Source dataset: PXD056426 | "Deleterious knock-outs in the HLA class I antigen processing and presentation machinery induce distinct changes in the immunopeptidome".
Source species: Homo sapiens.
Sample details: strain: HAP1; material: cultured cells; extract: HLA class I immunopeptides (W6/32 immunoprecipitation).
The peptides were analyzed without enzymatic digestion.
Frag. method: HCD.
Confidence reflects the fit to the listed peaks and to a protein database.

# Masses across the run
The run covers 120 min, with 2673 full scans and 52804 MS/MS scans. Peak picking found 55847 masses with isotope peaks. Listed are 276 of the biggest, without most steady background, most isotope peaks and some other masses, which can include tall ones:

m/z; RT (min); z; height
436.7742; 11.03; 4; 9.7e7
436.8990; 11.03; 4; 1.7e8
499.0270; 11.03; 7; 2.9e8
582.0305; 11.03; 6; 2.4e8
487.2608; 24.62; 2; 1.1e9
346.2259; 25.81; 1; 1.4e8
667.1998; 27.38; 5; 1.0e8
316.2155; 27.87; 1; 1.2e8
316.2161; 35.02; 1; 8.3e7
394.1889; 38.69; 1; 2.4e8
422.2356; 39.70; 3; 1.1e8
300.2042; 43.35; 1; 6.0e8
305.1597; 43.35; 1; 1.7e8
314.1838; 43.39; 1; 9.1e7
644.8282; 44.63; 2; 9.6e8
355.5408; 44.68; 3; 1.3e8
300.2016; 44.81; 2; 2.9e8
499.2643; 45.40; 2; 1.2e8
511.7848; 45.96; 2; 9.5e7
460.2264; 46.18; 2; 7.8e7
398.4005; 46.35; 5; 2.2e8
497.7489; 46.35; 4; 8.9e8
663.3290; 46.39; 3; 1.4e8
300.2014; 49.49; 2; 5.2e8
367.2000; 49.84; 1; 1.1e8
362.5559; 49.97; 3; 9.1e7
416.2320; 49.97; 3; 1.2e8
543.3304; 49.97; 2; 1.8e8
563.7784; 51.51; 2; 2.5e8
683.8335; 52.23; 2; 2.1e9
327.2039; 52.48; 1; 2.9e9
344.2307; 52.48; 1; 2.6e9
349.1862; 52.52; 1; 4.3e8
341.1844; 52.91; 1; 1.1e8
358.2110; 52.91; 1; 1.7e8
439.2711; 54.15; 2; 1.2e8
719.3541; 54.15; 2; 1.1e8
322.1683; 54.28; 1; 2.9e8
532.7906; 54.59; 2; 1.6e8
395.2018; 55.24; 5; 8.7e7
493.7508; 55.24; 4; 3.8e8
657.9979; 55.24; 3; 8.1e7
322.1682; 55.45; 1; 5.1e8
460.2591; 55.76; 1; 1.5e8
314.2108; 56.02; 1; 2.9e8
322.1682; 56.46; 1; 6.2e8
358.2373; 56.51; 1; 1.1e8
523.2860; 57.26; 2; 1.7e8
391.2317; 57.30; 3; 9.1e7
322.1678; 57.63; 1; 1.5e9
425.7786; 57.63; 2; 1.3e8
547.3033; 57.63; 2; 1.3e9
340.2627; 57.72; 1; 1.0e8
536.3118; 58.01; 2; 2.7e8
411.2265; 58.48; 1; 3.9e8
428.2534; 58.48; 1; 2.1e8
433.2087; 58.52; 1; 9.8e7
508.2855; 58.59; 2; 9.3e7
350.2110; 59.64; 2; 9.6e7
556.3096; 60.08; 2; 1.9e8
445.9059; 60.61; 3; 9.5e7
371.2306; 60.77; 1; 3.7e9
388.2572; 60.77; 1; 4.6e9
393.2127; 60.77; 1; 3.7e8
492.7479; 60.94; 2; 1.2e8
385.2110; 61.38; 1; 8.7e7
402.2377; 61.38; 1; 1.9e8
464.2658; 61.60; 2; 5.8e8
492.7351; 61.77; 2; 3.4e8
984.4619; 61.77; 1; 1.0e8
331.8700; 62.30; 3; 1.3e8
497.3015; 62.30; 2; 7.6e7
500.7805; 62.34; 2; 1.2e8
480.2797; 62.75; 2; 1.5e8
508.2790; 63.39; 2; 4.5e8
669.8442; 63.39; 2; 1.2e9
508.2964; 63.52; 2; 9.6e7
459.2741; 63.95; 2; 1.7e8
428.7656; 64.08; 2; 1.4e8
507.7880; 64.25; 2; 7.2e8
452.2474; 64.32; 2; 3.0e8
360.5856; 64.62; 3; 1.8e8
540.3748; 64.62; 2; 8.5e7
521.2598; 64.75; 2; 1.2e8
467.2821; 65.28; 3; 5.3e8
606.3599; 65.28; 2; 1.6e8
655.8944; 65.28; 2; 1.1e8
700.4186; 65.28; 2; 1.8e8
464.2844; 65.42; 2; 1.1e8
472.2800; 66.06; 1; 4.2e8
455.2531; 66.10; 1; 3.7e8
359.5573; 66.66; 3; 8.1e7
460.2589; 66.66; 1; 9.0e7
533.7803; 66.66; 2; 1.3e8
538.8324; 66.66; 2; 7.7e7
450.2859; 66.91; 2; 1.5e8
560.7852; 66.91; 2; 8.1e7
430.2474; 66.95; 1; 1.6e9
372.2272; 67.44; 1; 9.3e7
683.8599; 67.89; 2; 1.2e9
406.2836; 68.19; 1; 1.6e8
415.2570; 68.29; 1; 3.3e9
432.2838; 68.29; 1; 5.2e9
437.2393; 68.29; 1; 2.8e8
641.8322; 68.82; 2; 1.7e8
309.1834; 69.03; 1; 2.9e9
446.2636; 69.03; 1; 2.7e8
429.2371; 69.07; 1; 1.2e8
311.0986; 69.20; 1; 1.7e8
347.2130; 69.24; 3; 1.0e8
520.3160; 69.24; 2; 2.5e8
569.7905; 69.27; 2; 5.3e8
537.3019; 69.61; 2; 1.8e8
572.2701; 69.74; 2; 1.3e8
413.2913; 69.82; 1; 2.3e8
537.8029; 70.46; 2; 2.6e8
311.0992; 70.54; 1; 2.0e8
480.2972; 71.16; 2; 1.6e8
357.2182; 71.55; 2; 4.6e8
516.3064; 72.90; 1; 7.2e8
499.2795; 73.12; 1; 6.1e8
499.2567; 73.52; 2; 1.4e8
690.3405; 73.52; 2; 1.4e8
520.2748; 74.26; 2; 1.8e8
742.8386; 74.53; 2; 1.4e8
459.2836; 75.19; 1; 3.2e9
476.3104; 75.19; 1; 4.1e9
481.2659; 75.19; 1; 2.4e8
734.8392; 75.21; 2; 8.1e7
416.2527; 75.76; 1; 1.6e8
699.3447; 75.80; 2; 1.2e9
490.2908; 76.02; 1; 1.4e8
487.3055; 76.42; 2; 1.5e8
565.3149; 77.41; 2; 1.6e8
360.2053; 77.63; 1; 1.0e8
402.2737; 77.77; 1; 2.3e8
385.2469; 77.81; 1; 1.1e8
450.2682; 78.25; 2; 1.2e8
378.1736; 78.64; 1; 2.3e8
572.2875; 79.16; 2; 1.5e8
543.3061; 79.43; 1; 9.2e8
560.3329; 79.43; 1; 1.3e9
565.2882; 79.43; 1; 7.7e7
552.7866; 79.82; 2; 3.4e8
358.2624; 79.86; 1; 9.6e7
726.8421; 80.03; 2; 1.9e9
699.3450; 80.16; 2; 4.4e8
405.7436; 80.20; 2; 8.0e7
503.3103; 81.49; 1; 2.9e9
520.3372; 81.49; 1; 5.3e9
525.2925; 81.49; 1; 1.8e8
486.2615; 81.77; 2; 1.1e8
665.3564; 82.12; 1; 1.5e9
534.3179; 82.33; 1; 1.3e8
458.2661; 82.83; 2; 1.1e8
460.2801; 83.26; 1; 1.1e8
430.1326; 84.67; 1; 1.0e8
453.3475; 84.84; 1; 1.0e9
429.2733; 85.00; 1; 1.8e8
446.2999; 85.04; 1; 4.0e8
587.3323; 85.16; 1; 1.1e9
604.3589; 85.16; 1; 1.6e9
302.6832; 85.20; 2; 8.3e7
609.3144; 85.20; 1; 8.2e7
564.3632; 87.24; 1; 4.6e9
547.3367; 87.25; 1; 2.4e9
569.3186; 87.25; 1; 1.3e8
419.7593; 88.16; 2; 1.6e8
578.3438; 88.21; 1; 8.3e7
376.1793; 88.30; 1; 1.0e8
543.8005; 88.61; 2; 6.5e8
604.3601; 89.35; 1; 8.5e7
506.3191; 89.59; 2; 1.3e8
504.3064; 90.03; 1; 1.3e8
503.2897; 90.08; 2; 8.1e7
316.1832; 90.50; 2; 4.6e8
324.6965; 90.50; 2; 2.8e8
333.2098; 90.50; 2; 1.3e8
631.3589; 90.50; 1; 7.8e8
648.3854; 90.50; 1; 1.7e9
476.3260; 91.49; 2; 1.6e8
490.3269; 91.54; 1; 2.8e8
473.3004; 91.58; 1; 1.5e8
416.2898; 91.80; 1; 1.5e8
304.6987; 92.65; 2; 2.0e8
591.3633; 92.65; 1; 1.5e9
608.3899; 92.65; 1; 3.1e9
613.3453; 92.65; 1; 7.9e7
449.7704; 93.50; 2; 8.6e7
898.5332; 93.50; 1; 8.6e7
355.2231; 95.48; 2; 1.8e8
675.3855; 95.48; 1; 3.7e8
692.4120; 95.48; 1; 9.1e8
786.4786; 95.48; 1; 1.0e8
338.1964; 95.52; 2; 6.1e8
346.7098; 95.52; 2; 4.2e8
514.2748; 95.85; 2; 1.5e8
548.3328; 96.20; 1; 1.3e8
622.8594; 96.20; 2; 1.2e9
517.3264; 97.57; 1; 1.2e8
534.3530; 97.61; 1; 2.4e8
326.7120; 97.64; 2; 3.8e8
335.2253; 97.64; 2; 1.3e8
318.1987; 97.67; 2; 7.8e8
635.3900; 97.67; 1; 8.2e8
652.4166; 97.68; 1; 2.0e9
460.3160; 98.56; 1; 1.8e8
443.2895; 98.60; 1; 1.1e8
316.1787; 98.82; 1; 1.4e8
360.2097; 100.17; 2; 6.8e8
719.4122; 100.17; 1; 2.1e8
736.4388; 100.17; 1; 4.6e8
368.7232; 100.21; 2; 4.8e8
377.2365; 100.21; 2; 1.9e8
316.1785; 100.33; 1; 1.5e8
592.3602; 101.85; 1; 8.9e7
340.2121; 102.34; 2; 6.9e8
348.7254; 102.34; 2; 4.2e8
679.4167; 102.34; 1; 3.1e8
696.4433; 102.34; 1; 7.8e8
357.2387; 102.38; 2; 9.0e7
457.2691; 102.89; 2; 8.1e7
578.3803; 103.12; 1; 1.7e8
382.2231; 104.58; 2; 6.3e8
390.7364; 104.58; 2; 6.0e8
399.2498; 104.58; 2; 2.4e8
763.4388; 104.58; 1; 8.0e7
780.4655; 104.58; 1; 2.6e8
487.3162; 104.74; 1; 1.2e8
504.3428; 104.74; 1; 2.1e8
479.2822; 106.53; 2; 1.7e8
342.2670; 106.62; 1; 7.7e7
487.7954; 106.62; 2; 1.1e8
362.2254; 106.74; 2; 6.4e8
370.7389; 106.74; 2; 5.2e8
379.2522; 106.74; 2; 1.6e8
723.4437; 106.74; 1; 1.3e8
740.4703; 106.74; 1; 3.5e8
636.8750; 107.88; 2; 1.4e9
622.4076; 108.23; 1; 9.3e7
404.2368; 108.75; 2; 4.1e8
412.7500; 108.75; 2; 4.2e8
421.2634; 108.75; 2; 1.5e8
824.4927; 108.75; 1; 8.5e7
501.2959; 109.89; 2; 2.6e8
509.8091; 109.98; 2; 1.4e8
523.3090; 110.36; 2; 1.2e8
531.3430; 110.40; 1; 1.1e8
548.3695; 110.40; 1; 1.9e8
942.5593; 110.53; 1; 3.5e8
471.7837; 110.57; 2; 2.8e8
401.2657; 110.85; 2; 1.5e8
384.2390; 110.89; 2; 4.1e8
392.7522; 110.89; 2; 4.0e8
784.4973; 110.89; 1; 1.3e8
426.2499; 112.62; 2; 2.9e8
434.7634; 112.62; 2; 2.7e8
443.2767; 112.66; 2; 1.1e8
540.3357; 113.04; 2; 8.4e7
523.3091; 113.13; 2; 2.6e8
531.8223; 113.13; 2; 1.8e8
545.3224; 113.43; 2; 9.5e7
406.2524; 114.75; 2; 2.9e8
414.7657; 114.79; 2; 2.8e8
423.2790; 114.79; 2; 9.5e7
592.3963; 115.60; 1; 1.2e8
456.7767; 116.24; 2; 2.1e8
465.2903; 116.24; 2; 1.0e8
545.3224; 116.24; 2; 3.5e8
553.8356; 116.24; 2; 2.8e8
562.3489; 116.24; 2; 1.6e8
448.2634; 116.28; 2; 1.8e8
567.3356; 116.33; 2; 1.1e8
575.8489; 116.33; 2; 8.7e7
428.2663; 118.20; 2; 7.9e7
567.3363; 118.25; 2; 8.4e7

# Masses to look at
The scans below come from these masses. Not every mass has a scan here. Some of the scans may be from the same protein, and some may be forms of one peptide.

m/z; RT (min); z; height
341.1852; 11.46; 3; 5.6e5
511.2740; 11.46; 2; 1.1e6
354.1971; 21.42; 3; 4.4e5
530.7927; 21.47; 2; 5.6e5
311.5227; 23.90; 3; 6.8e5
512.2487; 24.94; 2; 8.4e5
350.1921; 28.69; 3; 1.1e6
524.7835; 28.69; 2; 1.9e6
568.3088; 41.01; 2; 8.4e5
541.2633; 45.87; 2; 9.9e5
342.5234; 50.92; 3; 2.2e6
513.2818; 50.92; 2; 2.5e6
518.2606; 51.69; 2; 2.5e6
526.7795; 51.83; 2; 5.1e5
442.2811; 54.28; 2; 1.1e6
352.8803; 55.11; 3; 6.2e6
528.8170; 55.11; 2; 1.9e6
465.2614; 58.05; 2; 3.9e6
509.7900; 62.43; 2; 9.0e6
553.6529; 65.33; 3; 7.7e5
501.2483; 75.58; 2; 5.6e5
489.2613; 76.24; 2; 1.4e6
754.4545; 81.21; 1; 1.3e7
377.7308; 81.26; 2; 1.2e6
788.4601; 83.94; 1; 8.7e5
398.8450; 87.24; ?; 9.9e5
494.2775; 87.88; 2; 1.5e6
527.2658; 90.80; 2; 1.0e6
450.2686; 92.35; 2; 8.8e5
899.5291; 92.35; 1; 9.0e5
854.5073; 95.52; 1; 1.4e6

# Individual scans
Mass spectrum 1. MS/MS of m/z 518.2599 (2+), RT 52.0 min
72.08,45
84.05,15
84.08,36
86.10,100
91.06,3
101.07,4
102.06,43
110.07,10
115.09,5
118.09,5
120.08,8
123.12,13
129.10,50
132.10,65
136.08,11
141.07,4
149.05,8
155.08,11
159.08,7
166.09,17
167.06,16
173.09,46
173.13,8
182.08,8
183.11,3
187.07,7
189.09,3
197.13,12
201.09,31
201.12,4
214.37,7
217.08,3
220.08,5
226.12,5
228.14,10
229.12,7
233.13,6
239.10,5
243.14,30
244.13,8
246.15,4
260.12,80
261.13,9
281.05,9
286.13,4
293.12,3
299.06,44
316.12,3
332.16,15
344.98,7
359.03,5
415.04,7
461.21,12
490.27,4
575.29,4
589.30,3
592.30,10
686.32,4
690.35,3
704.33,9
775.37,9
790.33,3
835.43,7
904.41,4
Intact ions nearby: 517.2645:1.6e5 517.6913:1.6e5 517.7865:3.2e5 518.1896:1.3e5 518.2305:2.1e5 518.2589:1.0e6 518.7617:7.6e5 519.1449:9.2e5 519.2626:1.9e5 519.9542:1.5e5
Fragment matches: 132.10 [y1]; 592.30 [y5]; 835.43 [y7]; 201.09 [b2]; 316.12 [b3]; 704.33 [b6]; 775.37 [b7]; 904.41 [b8]; 243.14 [y2-H2O]; 686.32 [b6-H2O]; 173.09 [a2]; 332.16 [int. PYA]; 461.21 [int. PYAE]; 84.05 [imm E-H2O]; 84.08 [imm K-NH3]; 86.10 [imm L/I]; 102.06 [imm E]; 136.08 [imm Y]
Peptide candidates:
1. AEDKPYAEL: very strong

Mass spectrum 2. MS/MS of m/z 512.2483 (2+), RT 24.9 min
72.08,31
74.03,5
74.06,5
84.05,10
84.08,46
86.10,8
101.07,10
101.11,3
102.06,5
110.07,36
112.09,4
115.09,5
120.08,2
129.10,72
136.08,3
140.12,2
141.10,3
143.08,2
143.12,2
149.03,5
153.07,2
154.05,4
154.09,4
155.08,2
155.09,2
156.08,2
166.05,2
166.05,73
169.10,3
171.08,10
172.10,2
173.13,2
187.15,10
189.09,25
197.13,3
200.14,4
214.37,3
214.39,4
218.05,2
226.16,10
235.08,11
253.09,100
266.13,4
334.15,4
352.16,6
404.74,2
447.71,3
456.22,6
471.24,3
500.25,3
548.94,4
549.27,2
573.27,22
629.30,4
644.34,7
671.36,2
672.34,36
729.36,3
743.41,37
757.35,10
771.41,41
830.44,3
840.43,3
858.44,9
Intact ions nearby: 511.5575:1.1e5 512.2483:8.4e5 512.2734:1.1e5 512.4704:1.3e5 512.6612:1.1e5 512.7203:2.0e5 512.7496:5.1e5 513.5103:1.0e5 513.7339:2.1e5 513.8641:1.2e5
Fragment matches: 166.05 [y1]; 253.09 [y2]; 352.16 [y3]; 573.27 [b5]; 672.34 [b6]; 771.41 [b7]; 858.44 [b8]; 189.09 [y2-CH4SO]; 235.08 [y2-H2O]; 334.15 [y3-H2O]; 840.43 [b8-H2O]; 644.34 [a6]; 743.41 [a7]; 830.44 [a8]; 72.08 [imm V]; 74.06 [imm T]; 84.05 [imm E-H2O]; 102.06 [imm E]; 112.09 [imm R-NH3]
Peptide candidates:
1. RETGEVVSM[+15.9949]: very strong

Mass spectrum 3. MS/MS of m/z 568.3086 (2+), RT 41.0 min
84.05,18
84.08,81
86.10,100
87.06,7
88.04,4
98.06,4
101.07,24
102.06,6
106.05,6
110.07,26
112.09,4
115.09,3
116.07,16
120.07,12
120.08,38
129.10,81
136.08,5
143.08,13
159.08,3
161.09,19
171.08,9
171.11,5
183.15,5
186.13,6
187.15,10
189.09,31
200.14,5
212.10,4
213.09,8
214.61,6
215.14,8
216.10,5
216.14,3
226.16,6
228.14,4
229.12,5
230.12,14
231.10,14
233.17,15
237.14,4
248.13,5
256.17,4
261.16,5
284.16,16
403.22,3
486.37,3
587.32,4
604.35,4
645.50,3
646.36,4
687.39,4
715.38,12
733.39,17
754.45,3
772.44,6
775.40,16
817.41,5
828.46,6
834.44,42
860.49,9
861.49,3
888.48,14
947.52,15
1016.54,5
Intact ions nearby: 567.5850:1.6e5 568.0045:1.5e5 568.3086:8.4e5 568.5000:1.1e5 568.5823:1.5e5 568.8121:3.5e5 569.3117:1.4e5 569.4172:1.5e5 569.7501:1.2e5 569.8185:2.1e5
Fragment matches: 120.07 [y1]; 248.13 [y2]; 733.39 [y6]; 834.44 [y7]; 947.52 [y8]; 189.09 [b2]; 403.22 [b4]; 646.36 [b6]; 775.40 [b7]; 888.48 [b8]; 1016.54 [b9]; 102.06 [y1-H2O]; 230.12 [y2-H2O]; 231.10 [y2-NH3]; 715.38 [y6-H2O]; 817.41 [y7-NH3]; 171.08 [b2-H2O]; 284.16 [b3-H2O]; 161.09 [a2]; 860.49 [a8]; 187.15 [int. TI-CO]; 215.14 [int. TI]; 84.05 [imm E-H2O]; 86.10 [imm L/I]; 101.07 [imm Q]; 112.09 [imm R-NH3]; 861.49 [a8 isotope]
Peptide candidates:
1. STITSREIQT: very strong

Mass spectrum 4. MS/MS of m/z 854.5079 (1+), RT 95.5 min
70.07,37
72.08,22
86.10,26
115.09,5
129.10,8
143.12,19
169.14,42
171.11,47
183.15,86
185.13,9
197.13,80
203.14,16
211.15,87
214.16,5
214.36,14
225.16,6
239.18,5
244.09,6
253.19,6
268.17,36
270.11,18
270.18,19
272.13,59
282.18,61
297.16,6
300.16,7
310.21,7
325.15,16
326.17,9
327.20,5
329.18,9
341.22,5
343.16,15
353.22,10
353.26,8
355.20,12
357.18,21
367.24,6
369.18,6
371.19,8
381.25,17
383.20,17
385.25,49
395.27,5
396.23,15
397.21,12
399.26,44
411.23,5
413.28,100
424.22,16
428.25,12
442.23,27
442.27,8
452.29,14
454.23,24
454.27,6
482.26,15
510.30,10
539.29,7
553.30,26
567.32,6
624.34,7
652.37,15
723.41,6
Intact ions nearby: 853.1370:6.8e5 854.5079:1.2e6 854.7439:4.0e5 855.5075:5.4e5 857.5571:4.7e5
Fragment matches: 203.14 [y2]; 413.28 [y4]; 171.11 [b2]; 270.18 [b3]; 327.20 [b4]; 442.23 [b5]; 539.29 [b6]; 652.37 [b7]; 723.41 [b8]; 185.13 [y2-H2O]; 395.27 [y4-H2O]; 510.30 [y5-H2O]; 567.32 [y6-H2O]; 424.22 [b5-H2O]; 143.12 [a2]; 270.11 [int. GDP]; 272.13 [int. VGD]; 282.18 [int. PIA]; 326.17 [int. DPI]; 369.18 [int. VGDP]; 371.19 [int. VVGD]; 383.20 [int. GDPI]; 397.21 [int. DPIA]; 70.07 [imm P]; 72.08 [imm V]; 86.10 [imm L/I]
Peptide candidates:
1. AVVGDPIAL: very strong

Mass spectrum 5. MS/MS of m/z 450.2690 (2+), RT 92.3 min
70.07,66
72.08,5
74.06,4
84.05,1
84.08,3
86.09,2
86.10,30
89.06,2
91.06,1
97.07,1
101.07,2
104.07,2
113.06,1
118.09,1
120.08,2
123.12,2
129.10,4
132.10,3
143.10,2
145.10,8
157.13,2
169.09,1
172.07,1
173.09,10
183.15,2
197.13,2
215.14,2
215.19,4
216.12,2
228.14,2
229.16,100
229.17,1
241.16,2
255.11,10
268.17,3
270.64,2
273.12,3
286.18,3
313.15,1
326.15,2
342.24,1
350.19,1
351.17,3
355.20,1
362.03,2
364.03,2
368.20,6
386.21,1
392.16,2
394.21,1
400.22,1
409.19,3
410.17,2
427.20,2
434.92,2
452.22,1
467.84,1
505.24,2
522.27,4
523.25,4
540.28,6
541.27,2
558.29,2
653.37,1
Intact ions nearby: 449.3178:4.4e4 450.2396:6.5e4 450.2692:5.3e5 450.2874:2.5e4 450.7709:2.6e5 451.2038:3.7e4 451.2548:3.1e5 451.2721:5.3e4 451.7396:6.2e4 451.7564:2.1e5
Fragment matches: 132.10 [y1]; 229.16 [y2]; 342.24 [y3]; 173.09 [b2]; 286.18 [b3]; 400.22 [b4]; 558.29 [b6]; 268.17 [b3-H2O]; 540.28 [b6-H2O]; 541.27 [b6-NH3]; 653.37 [b7-H2O]; 74.06 [a1]; 145.10 [a2]; 172.07 [int. NG]; 197.13 [int. TL-H2O]; 215.14 [int. TL]; 228.14 [int. IN]; 255.11 [int. NGT-H2O]; 273.12 [int. NGT]; 386.21 [int. INGT]; 70.07 [imm P]; 86.10 [imm L/I]
Peptide candidates:
1. TAINGTLPL: very strong

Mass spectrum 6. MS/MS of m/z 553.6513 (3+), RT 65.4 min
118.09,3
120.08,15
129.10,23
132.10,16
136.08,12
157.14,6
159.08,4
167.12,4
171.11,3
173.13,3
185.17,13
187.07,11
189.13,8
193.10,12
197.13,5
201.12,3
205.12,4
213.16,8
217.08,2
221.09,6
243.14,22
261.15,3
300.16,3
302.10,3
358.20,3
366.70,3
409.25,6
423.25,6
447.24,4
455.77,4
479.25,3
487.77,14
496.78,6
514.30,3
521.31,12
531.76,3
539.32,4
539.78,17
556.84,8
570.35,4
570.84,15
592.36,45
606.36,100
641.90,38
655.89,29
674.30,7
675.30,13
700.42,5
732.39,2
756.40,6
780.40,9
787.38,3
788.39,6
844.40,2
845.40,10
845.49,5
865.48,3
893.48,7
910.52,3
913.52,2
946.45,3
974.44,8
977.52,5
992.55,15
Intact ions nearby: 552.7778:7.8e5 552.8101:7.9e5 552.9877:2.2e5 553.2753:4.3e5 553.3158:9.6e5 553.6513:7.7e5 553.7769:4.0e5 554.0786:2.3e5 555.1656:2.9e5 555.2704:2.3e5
Fragment matches: none
Peptide candidates: unidentified

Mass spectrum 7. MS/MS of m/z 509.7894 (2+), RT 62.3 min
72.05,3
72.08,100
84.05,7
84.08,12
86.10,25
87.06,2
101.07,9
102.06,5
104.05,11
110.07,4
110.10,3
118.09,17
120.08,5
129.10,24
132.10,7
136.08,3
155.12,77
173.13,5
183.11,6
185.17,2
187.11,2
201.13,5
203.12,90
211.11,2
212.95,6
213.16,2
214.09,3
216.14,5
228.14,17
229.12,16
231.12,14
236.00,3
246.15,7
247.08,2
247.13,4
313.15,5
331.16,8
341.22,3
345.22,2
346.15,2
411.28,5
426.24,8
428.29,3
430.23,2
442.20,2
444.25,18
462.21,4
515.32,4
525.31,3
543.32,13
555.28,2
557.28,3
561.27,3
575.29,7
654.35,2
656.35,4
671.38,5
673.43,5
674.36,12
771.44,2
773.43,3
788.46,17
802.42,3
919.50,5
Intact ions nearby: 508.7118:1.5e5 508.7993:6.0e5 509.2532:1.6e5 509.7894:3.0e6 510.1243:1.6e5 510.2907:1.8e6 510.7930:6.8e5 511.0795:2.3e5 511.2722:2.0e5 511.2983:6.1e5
Fragment matches: 118.09 [y1]; 246.15 [y2]; 345.22 [y3]; 673.43 [y6]; 788.46 [y7]; 919.50 [y8]; 231.12 [b2]; 346.15 [b3]; 561.27 [b5]; 674.36 [b6]; 773.43 [b7]; 228.14 [y2-H2O]; 229.12 [y2-NH3]; 771.44 [y7-NH3]; 656.35 [b6-H2O]; 203.12 [a2]; 185.17 [int. IV-CO]; 213.16 [int. IV]; 216.14 [int. SK]; 247.08 [int. MD]; 313.15 [int. DSK-H2O]; 331.16 [int. DSK]; 341.22 [int. IVQ]; 428.29 [int. SKIV]; 444.25 [int. DSKI]; 462.21 [int. MDSK]; 72.08 [imm V]; 84.05 [imm Q-NH3]; 84.08 [imm K-NH3]; 86.10 [imm L/I]; 101.07 [imm Q]; 104.05 [imm M]
Peptide candidates:
1. VMDSKIVQV: very strong

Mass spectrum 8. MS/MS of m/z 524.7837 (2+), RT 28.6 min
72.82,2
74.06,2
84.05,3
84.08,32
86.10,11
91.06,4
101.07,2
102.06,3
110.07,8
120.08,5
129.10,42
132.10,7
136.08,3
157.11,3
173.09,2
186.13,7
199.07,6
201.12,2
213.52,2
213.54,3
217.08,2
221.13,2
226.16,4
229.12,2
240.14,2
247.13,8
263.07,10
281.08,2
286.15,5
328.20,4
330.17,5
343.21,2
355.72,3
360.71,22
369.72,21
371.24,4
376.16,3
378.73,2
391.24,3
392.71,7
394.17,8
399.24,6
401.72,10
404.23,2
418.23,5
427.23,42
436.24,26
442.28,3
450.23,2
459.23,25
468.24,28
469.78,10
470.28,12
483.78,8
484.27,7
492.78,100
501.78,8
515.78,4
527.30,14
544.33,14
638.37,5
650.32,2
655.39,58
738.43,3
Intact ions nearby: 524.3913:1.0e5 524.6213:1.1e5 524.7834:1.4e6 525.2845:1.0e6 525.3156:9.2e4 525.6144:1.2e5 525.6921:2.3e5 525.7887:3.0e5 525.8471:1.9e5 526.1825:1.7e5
Fragment matches: 132.10 [y1]; 247.13 [y2]; 394.17 [y3]; 650.32 [y6]; 286.15 [b2]; 399.24 [b3]; 470.28 [b4]; 527.30 [b5]; 655.39 [b6]; 328.20 [b6++]; 401.72 [b7++]; 459.23 [b8++]; 229.12 [y2-H2O]; 330.17 [y3-CH4SO]; 376.16 [y3-H2O]; 638.37 [b6-NH3]; 738.43 [b7-CH4SO]; 392.71 [b7-H2O++]; 450.23 [b8-H2O++]; 371.24 [a3]; 442.28 [a4]; 492.78 [precursor-CH4SO++]; 515.78 [precursor-H2O++]; 84.05 [imm E-H2O]; 84.08 [imm K-NH3]; 86.10 [imm L/I]; 102.06 [imm E]
Peptide candidates:
1. REIAGKM[+15.9949]DL: very strong

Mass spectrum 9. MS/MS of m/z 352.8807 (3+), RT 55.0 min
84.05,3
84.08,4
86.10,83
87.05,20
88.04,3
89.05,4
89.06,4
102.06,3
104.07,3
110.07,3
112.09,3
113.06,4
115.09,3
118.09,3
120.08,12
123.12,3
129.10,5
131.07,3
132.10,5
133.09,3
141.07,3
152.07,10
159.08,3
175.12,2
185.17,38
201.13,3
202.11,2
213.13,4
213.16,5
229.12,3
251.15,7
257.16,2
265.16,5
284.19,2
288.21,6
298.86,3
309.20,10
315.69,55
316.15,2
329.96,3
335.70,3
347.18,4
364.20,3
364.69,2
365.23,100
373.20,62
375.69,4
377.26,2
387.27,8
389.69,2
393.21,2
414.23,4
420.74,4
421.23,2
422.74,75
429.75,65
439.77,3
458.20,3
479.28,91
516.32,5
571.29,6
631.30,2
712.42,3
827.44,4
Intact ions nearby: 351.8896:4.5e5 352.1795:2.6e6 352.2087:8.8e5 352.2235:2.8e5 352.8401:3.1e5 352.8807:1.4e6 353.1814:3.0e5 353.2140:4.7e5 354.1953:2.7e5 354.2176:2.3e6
Fragment matches: 118.09 [y1]; 387.27 [y3]; 516.32 [y4]; 365.23 [y6++]; 422.74 [y7++]; 479.28 [y8++]; 213.16 [b2]; 257.16 [y2-NH3]; 712.42 [y6-NH3]; 827.44 [y7-NH3]; 414.23 [y7-NH3++]; 185.17 [a2]; 201.13 [int. LD-CO]; 229.12 [int. LD]; 458.20 [int. DGRE]; 84.05 [imm E-H2O]; 86.10 [imm L/I]; 88.04 [imm D]; 102.06 [imm E]; 112.09 [imm R-NH3]
Peptide candidates:
1. VLDGRELRV: very strong

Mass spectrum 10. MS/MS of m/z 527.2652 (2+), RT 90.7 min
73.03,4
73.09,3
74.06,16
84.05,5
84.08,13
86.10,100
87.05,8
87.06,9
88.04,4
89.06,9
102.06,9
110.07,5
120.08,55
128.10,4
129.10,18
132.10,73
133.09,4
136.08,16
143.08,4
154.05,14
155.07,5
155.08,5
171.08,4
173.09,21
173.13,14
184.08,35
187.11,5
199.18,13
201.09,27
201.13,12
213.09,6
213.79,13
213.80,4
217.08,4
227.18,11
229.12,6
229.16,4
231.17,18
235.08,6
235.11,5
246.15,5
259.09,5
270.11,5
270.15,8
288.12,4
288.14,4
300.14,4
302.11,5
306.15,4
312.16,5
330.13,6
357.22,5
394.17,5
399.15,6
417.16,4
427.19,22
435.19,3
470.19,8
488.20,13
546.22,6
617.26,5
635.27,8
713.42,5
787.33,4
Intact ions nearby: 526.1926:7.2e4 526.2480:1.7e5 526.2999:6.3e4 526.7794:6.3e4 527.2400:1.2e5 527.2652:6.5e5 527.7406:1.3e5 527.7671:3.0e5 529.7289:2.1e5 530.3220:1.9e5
Fragment matches: 132.10 [y1]; 231.17 [y2]; 201.09 [b2]; 330.13 [b3]; 417.16 [b4]; 488.20 [b5]; 635.27 [b6]; 399.15 [b4-H2O]; 470.19 [b5-H2O]; 617.26 [b6-H2O]; 173.09 [a2]; 173.13 [int. TV-CO]; 201.13 [int. TV]; 217.08 [int. ES]; 235.11 [int. FS]; 259.09 [int. EE]; 270.11 [int. ESA-H2O]; 288.12 [int. ESA]; 288.14 [int. SAF-H2O]; 306.15 [int. SAF]; 435.19 [int. ESAF]; 74.06 [imm T]; 84.05 [imm E-H2O]; 86.10 [imm L/I]; 102.06 [imm E]; 120.08 [imm F]
Peptide candidates:
1. AEESAFSTVL: very strong

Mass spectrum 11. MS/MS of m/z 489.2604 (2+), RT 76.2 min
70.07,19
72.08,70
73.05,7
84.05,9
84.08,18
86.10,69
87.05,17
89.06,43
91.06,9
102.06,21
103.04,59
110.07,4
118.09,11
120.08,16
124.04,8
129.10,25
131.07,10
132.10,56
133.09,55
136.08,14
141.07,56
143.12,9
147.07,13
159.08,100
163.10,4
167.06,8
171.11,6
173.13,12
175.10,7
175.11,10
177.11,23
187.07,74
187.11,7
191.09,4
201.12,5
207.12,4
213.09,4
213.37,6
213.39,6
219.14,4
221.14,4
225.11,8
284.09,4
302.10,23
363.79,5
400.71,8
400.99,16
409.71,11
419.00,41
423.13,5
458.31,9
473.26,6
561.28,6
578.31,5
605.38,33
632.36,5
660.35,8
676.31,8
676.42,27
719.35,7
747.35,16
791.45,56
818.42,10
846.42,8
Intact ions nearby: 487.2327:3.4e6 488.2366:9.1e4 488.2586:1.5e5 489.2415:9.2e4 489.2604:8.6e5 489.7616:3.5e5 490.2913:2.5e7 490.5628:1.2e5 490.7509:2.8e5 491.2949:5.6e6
Fragment matches: 132.10 [y1]; 458.31 [y4]; 605.38 [y5]; 676.42 [y6]; 791.45 [y7]; 187.07 [b2]; 302.10 [b3]; 676.31 [b6]; 747.35 [b7]; 846.42 [b8]; 284.09 [b3-H2O]; 159.08 [a2]; 719.35 [a7]; 818.42 [a8]; 143.12 [int. AV-CO]; 171.11 [int. AV]; 72.08 [imm V]; 84.05 [imm E-H2O]; 86.10 [imm L/I]; 102.06 [imm E]; 120.08 [imm F]
Peptide candidates:
1. GEDAFRAVL: very strong

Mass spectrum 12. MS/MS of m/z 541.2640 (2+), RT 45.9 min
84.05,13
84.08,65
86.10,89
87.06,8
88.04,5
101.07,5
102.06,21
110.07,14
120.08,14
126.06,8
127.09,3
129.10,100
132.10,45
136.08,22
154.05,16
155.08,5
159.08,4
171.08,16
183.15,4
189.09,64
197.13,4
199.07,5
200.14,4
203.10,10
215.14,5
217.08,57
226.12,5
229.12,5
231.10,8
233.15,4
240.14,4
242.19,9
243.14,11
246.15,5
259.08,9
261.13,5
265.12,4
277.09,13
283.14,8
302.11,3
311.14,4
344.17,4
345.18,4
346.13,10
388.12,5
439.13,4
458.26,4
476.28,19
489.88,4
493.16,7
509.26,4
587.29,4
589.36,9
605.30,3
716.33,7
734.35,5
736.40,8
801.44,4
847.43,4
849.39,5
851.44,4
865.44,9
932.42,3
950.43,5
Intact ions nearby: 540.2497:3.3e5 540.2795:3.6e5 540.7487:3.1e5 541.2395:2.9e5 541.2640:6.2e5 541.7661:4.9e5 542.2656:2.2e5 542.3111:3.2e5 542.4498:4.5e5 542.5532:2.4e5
Fragment matches: 132.10 [y1]; 476.28 [y4]; 589.36 [y5]; 736.40 [y6]; 865.44 [y7]; 217.08 [b2]; 346.13 [b3]; 493.16 [b4]; 734.35 [b6]; 950.43 [b8]; 243.14 [y2-H2O]; 458.26 [y4-H2O]; 801.44 [y7-CH4SO]; 847.43 [y7-H2O]; 199.07 [b2-H2O]; 716.33 [b6-H2O]; 932.42 [b8-H2O]; 189.09 [a2]; 509.26 [precursor-CH4SO++]; 242.19 [int. IK]; 259.08 [int. EM[+15.9949]-H2O]; 261.13 [int. M[+15.9949]I]; 277.09 [int. EM[+15.9949]]; 345.18 [int. KSE]; 84.05 [imm E-H2O]; 84.08 [imm K-NH3]; 86.10 [imm L/I]; 102.06 [imm E]
Peptide candidates:
1. SEEM[+15.9949]IKSEL: very strong

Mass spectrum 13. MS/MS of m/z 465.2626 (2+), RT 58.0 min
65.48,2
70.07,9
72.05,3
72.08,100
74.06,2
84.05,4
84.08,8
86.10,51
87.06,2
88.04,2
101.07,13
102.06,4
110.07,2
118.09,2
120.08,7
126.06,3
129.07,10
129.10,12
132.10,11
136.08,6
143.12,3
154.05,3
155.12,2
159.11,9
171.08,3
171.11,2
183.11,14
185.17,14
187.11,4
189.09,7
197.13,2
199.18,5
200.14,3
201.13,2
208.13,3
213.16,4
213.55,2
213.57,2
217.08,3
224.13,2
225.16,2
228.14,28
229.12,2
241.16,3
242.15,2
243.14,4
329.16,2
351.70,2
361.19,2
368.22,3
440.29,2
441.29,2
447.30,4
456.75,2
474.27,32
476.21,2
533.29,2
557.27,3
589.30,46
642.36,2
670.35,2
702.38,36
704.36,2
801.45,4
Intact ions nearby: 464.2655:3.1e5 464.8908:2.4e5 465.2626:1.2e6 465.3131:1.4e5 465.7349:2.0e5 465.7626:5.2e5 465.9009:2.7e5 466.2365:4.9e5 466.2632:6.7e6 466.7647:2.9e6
Fragment matches: 132.10 [y1]; 474.27 [y4]; 589.30 [y5]; 702.38 [y6]; 351.70 [y6++]; 801.45 [y7]; 129.07 [b2]; 228.14 [b3]; 243.14 [y2-H2O]; 101.07 [a2]; 200.14 [a3]; 143.12 [int. AV-CO]; 171.11 [int. AV]; 185.17 [int. VL-CO]; 201.13 [int. LD-CO]; 213.16 [int. VL]; 229.12 [int. LD]; 329.16 [int. DGR]; 72.08 [imm V]; 84.05 [imm E-H2O]; 86.10 [imm L/I]; 88.04 [imm D]; 102.06 [imm E]
Peptide candidates:
1. GAVLDGREL: very strong

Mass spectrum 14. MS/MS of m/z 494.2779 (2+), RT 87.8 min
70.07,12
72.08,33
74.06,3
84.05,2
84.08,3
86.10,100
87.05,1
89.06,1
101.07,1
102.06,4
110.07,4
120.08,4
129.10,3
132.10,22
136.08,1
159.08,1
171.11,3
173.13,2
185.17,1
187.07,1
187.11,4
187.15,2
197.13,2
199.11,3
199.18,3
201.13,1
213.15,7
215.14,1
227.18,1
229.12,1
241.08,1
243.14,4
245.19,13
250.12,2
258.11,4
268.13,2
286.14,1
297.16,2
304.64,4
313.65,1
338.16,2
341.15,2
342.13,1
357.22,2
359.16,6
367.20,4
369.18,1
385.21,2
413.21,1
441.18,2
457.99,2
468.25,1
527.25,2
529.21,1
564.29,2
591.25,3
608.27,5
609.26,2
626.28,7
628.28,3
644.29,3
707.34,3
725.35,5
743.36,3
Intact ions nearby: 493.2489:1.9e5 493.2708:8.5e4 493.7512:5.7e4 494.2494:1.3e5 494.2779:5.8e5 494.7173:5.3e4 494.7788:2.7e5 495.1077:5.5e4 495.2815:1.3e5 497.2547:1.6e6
Fragment matches: 132.10 [y1]; 245.19 [y2]; 258.11 [b2]; 359.16 [b3]; 644.29 [b6]; 743.36 [b7]; 227.18 [y2-H2O]; 241.08 [b2-NH3]; 341.15 [b3-H2O]; 342.13 [b3-NH3]; 626.28 [b6-H2O]; 725.35 [b7-H2O]; 101.07 [a1]; 171.11 [int. TP-CO]; 187.11 [int. SV]; 199.11 [int. TP]; 268.13 [int. PTS-H2O]; 286.14 [int. PTS]; 385.21 [int. PTSV]; 70.07 [imm P]; 72.08 [imm V]; 74.06 [imm T]; 84.05 [imm E-H2O]; 86.10 [imm L/I]; 102.06 [imm E]
Peptide candidates:
1. QETPTSVLL: very strong

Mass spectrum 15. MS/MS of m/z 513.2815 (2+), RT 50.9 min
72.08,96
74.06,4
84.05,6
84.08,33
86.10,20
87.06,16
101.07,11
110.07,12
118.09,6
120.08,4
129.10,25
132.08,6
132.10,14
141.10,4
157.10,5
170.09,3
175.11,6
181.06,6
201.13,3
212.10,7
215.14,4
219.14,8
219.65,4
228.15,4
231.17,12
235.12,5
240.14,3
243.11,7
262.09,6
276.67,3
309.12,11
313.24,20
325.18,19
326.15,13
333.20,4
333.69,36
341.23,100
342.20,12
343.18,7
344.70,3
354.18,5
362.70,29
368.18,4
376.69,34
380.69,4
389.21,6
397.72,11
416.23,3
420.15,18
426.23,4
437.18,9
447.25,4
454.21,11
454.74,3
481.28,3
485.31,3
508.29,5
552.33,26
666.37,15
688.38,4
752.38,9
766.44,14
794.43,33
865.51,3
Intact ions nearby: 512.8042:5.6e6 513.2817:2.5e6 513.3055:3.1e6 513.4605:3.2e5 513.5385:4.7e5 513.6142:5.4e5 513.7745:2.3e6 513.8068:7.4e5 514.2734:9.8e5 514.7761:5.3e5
Fragment matches: 118.09 [y1]; 175.11 [y2]; 508.29 [y5]; 752.38 [b6]; 376.69 [b6++]; 426.23 [b7++]; 454.74 [b8++]; 157.10 [y2-H2O]; 240.14 [b2-H2O]; 688.38 [b6-CH4SO]; 368.18 [b6-NH3++]; 481.28 [precursor-CH4SO++]; 72.08 [imm V]; 84.05 [imm E-H2O]; 84.08 [imm K-NH3]; 86.10 [imm L/I]; 110.07 [imm H]
Peptide candidates:
1. KEM[+15.9949]LPHVGV: very strong

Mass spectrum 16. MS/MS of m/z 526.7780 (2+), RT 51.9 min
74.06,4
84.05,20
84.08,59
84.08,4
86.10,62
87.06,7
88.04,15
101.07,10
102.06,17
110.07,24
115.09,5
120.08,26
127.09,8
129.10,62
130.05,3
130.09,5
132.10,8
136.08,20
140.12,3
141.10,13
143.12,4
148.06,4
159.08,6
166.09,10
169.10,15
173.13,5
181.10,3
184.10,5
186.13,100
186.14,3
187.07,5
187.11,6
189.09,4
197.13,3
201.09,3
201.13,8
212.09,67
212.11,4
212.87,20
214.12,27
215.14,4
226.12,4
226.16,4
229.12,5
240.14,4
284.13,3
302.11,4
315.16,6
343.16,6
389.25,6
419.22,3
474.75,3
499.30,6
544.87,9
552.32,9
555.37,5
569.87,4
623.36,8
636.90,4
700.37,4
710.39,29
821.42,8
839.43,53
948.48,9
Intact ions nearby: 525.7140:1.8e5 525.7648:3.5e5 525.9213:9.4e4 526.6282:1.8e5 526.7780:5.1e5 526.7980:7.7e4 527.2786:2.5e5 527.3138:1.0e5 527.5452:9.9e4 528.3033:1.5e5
Fragment matches: 132.10 [y1]; 389.25 [y3]; 552.32 [y4]; 623.36 [y5]; 710.39 [y6]; 839.43 [y7]; 214.12 [b2]; 343.16 [b3]; 215.14 [y2-H2O]; 821.42 [y7-H2O]; 87.06 [a1]; 186.13 [a2]; 159.08 [int. SA]; 201.13 [int. VE-CO]; 229.12 [int. VE]; 74.06 [imm T]; 84.05 [imm E-H2O]; 86.10 [imm L/I]; 102.06 [imm E]; 136.08 [imm Y]
Peptide candidates:
1. NVESAYRTL: very strong

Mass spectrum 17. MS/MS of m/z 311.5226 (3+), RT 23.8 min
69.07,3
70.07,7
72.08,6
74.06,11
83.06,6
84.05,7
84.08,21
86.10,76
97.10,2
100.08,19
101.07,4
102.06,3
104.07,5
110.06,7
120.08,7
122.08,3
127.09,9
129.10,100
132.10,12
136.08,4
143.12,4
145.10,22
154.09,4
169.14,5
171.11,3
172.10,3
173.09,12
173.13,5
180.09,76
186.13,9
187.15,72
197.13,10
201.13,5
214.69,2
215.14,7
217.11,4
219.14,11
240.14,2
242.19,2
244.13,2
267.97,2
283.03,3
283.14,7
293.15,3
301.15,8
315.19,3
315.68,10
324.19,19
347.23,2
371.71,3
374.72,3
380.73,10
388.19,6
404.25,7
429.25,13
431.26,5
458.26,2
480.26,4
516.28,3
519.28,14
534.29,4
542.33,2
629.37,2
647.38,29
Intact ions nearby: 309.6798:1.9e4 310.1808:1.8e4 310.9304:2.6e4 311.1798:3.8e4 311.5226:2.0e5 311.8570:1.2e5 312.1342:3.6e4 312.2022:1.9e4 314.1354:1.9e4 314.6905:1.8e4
Fragment matches: 132.10 [y1]; 219.14 [y2]; 347.23 [y3]; 404.25 [y4]; 519.28 [y5]; 647.38 [y6]; 324.19 [y6++]; 380.73 [y7++]; 431.26 [y8++]; 173.09 [b2]; 201.13 [y2-H2O]; 629.37 [y6-H2O]; 315.19 [y6-H2O++]; 315.68 [y6-NH3++]; 145.10 [a2]; 301.15 [int. KDG]; 388.19 [int. DGKS]; 429.25 [int. KDGK]; 458.26 [int. TIKD]; 74.06 [imm T]; 84.08 [imm K-NH3]; 86.10 [imm L/I]
Peptide candidates:
1. ATIKDGKSL: strong
2. TALGDKKSL: very weak

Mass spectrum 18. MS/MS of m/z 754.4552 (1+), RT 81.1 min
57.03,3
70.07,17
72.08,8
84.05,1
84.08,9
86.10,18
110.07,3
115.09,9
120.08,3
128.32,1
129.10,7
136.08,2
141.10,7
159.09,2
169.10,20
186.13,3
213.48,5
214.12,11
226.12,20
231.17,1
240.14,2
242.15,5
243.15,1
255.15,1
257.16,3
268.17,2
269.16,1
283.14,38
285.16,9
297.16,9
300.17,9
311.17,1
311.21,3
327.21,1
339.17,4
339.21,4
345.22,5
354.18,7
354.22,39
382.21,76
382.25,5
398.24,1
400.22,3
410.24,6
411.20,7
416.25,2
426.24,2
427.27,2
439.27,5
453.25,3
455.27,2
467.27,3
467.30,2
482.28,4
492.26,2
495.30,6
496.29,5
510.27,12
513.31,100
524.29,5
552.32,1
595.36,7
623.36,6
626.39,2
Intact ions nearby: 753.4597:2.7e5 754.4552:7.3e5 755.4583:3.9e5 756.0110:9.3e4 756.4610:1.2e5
Fragment matches: 231.17 [y2]; 345.22 [y4]; 416.25 [y5]; 513.31 [y6]; 626.39 [y7]; 242.15 [b3]; 339.21 [b4]; 410.24 [b5]; 467.27 [b6]; 524.29 [b7]; 623.36 [b8]; 327.21 [y4-H2O]; 311.21 [a4]; 382.25 [a5]; 439.27 [a6]; 496.29 [a7]; 595.36 [a8]; 214.12 [int. GGV]; 226.12 [int. PAG]; 268.17 [int. GIP]; 283.14 [int. PAGG]; 285.16 [int. AGGV]; 382.21 [int. PAGGV]; 70.07 [imm P]; 72.08 [imm V]; 86.10 [imm L/I]
Peptide candidates:
1. AGIPAGGVL: very strong

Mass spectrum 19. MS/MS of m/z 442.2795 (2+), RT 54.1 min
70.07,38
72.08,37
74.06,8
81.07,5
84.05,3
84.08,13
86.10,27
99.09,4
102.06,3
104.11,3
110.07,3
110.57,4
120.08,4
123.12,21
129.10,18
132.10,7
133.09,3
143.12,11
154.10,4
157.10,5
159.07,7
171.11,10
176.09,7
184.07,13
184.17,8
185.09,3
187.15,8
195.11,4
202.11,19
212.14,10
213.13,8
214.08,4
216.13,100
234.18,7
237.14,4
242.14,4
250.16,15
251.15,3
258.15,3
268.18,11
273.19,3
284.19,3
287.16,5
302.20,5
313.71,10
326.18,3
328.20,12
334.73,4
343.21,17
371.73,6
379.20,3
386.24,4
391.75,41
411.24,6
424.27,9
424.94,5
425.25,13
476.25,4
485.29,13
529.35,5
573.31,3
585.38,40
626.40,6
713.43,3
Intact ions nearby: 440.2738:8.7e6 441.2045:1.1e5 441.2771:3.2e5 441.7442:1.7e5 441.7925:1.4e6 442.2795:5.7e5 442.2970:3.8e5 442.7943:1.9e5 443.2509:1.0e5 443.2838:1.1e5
Fragment matches: 529.35 [y5]; 626.40 [y6]; 313.71 [y6++]; 713.43 [y7]; 171.11 [b2]; 258.15 [b3]; 328.20 [y3-NH3]; 143.12 [a2]; 70.07 [imm P]; 72.08 [imm V]; 86.10 [imm L/I]
Peptide candidates:
1. VASPALRAV: very weak

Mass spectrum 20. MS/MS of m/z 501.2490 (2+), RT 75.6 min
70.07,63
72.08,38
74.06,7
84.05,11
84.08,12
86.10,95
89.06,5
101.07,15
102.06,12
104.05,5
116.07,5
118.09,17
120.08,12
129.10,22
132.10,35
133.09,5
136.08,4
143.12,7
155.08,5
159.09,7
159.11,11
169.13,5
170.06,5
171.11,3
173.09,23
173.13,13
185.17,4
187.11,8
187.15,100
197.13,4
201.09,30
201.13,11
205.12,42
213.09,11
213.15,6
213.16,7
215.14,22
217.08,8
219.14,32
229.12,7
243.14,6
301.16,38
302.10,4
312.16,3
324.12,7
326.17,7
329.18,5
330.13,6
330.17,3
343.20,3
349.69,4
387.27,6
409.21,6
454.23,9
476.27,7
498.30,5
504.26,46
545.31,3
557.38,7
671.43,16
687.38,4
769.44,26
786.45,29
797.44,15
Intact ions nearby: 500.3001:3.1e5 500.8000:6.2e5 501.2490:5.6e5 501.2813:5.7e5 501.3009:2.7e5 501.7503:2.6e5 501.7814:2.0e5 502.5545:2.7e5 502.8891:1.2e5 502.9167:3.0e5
Fragment matches: 132.10 [y1]; 219.14 [y2]; 201.09 [b2]; 330.13 [b3]; 201.13 [y2-H2O]; 329.18 [y3-H2O]; 330.17 [y3-NH3]; 173.09 [a2]; 326.17 [int. PDL]; 454.23 [int. PDLQ]; 70.07 [imm P]; 84.05 [imm E-H2O]; 86.10 [imm L/I]; 101.07 [imm Q]; 102.06 [imm E]
Peptide candidates:
1. AEEPDLQSL: very strong

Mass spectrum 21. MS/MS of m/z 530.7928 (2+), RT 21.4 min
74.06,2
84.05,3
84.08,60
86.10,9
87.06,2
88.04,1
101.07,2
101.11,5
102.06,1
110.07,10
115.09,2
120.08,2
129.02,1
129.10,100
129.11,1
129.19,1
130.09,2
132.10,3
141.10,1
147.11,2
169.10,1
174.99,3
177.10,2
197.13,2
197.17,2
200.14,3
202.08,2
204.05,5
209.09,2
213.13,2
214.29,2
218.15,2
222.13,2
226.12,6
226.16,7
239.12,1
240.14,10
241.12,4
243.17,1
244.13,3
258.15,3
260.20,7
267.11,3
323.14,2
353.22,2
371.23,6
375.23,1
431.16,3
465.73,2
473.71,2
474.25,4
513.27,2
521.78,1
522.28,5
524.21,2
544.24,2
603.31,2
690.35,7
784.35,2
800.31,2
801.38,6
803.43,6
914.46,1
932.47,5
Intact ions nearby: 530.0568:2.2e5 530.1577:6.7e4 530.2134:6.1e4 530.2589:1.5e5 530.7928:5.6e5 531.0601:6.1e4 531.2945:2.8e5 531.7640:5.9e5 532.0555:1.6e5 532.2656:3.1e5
Fragment matches: 132.10 [y1]; 260.20 [y2]; 375.23 [y3]; 603.31 [y5]; 690.35 [y6]; 803.43 [y7]; 932.47 [y8]; 258.15 [b2]; 371.23 [b3]; 801.38 [b7]; 243.17 [y2-NH3]; 914.46 [y8-H2O]; 240.14 [b2-H2O]; 241.12 [b2-NH3]; 353.22 [b3-H2O]; 784.35 [b7-NH3]; 101.11 [a1]; 521.78 [precursor-H2O++]; 522.28 [precursor-NH3++]; 431.16 [int. SNND]; 84.05 [imm E-H2O]; 84.08 [imm K-NH3]; 86.10 [imm L/I]; 87.06 [imm N]; 88.04 [imm D]; 102.06 [imm E]
Peptide candidates:
1. KEISNNDKL: very strong

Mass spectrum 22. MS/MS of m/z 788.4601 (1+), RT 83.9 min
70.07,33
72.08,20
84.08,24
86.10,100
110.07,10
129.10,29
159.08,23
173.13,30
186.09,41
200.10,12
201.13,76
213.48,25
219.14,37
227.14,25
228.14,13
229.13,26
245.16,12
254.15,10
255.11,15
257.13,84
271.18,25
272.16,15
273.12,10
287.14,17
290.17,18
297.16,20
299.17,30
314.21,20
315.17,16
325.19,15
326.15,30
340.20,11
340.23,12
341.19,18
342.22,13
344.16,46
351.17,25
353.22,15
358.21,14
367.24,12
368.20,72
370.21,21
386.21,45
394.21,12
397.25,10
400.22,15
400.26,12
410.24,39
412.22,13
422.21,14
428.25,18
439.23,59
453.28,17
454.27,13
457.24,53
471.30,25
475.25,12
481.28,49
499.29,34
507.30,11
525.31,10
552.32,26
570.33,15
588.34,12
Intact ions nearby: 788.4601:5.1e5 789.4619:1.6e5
Fragment matches: 219.14 [y2]; 290.17 [y3]; 475.25 [y6]; 588.34 [y7]; 201.13 [b2]; 314.21 [b3]; 428.25 [b5]; 499.29 [b6]; 570.33 [b7]; 272.16 [y3-H2O]; 400.22 [y5-H2O]; 457.24 [y6-H2O]; 353.22 [b4-H2O]; 410.24 [b5-H2O]; 481.28 [b6-H2O]; 552.32 [b7-H2O]; 173.13 [a2]; 400.26 [a5]; 471.30 [a6]; 186.09 [int. GGA]; 200.10 [int. GAA]; 228.14 [int. IGG]; 257.13 [int. GGAA]; 287.14 [int. GAAS]; 299.17 [int. IGGA]; 86.10 [imm L/I]
Peptide candidates:
1. SLIGGAASL: strong

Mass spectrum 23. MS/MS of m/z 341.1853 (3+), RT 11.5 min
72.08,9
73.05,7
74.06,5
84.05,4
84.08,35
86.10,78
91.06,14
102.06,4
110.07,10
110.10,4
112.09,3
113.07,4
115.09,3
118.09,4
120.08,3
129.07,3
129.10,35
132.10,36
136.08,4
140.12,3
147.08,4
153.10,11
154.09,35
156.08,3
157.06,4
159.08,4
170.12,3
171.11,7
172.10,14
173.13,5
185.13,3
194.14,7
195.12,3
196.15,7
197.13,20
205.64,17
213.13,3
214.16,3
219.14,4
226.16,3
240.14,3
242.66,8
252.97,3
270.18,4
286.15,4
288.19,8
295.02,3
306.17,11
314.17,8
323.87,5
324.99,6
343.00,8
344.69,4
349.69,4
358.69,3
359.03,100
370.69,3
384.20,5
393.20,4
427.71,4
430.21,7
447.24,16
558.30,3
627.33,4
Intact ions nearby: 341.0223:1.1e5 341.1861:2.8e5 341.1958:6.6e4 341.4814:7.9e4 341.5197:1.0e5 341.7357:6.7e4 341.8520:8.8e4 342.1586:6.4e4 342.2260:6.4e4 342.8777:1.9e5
Fragment matches: 132.10 [y1]; 219.14 [y2]; 306.17 [y3]; 393.20 [y4]; 286.15 [b2]; 430.21 [b4]; 558.30 [b5]; 358.69 [b7++]; 349.69 [b7-H2O++]; 84.05 [imm E-H2O]; 84.08 [imm K-NH3]; 86.10 [imm L/I]; 102.06 [imm E]; 112.09 [imm R-NH3]
Peptide candidates:
1. RESGKASSSL: very strong

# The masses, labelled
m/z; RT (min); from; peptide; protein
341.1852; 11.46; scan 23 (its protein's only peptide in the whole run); RESGKASSSL; PRKCI (rests on one peptide)
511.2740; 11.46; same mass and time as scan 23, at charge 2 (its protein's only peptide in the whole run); RESGKASSSL; PRKCI (rests on one peptide)
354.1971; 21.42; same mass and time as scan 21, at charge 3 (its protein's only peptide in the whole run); KEISNNDKL; NBN (rests on one peptide)
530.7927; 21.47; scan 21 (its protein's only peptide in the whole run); KEISNNDKL; NBN (rests on one peptide)
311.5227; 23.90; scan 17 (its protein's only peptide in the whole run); ATIKDGKSL; IDH3A (rests on one peptide)
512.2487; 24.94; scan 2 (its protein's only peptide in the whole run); RETGEVVSM[+15.9949]; ADAMTS2 (rests on one peptide)
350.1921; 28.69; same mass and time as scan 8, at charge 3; REIAGKM[+15.9949]DL; ARHGEF18
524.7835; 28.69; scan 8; REIAGKM[+15.9949]DL; ARHGEF18
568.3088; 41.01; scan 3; STITSREIQT; H2BC4 (or a close relative)
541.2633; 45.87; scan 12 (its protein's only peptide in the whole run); SEEM[+15.9949]IKSEL; SYNRG (rests on one peptide)
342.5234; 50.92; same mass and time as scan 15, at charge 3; KEM[+15.9949]LPHVGV; POLR2B
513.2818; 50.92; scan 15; KEM[+15.9949]LPHVGV; POLR2B
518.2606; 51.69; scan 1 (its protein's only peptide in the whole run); AEDKPYAEL; MPI (rests on one peptide)
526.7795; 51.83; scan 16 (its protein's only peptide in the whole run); NVESAYRTL; MRPS21 (rests on one peptide)
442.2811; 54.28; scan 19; VASPALRAV (only a guess); KPNA6, if the peptide is right
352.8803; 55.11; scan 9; VLDGRELRV; SRSF2
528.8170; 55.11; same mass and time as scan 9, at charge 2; VLDGRELRV; SRSF2
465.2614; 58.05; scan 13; GAVLDGREL; SRSF2
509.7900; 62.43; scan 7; VMDSKIVQV; KPNA6 (or a close relative)
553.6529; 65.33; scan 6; unknown; -
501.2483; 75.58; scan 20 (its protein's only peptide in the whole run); AEEPDLQSL; ZNF335 (rests on one peptide)
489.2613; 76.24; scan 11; GEDAFRAVL; HELZ
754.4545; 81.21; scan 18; AGIPAGGVL; SLC1A5
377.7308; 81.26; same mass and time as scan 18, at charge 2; AGIPAGGVL; SLC1A5
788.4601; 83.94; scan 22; SLIGGAASL; SLC1A5
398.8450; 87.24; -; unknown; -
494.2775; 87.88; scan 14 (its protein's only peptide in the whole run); QETPTSVLL; IFIT1 (rests on one peptide)
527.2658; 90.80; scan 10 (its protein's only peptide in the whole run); AEESAFSTVL; DMXL1 (rests on one peptide)
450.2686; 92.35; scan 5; TAINGTLPL; SOX2
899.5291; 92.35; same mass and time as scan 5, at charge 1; TAINGTLPL; SOX2
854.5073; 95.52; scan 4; AVVGDPIAL; HELZ

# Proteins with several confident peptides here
- Scans 4 and 11: 2 peptides of Probable helicase with zinc finger domain (HELZ, P42694). These scans cover residues 91-99 and 1046-1054 of its 1942 residues.
- Scans 9 and 13: 2 peptides of Serine/arginine-rich splicing factor 2 (SRSF2, Q01130). These scans cover residues 77-87 of its 221 residues.
- Scans 18 and 22: 2 peptides of Neutral amino acid transporter B(0) (SLC1A5, Q15758). These scans cover residues 111-119 and 429-437 of its 541 residues.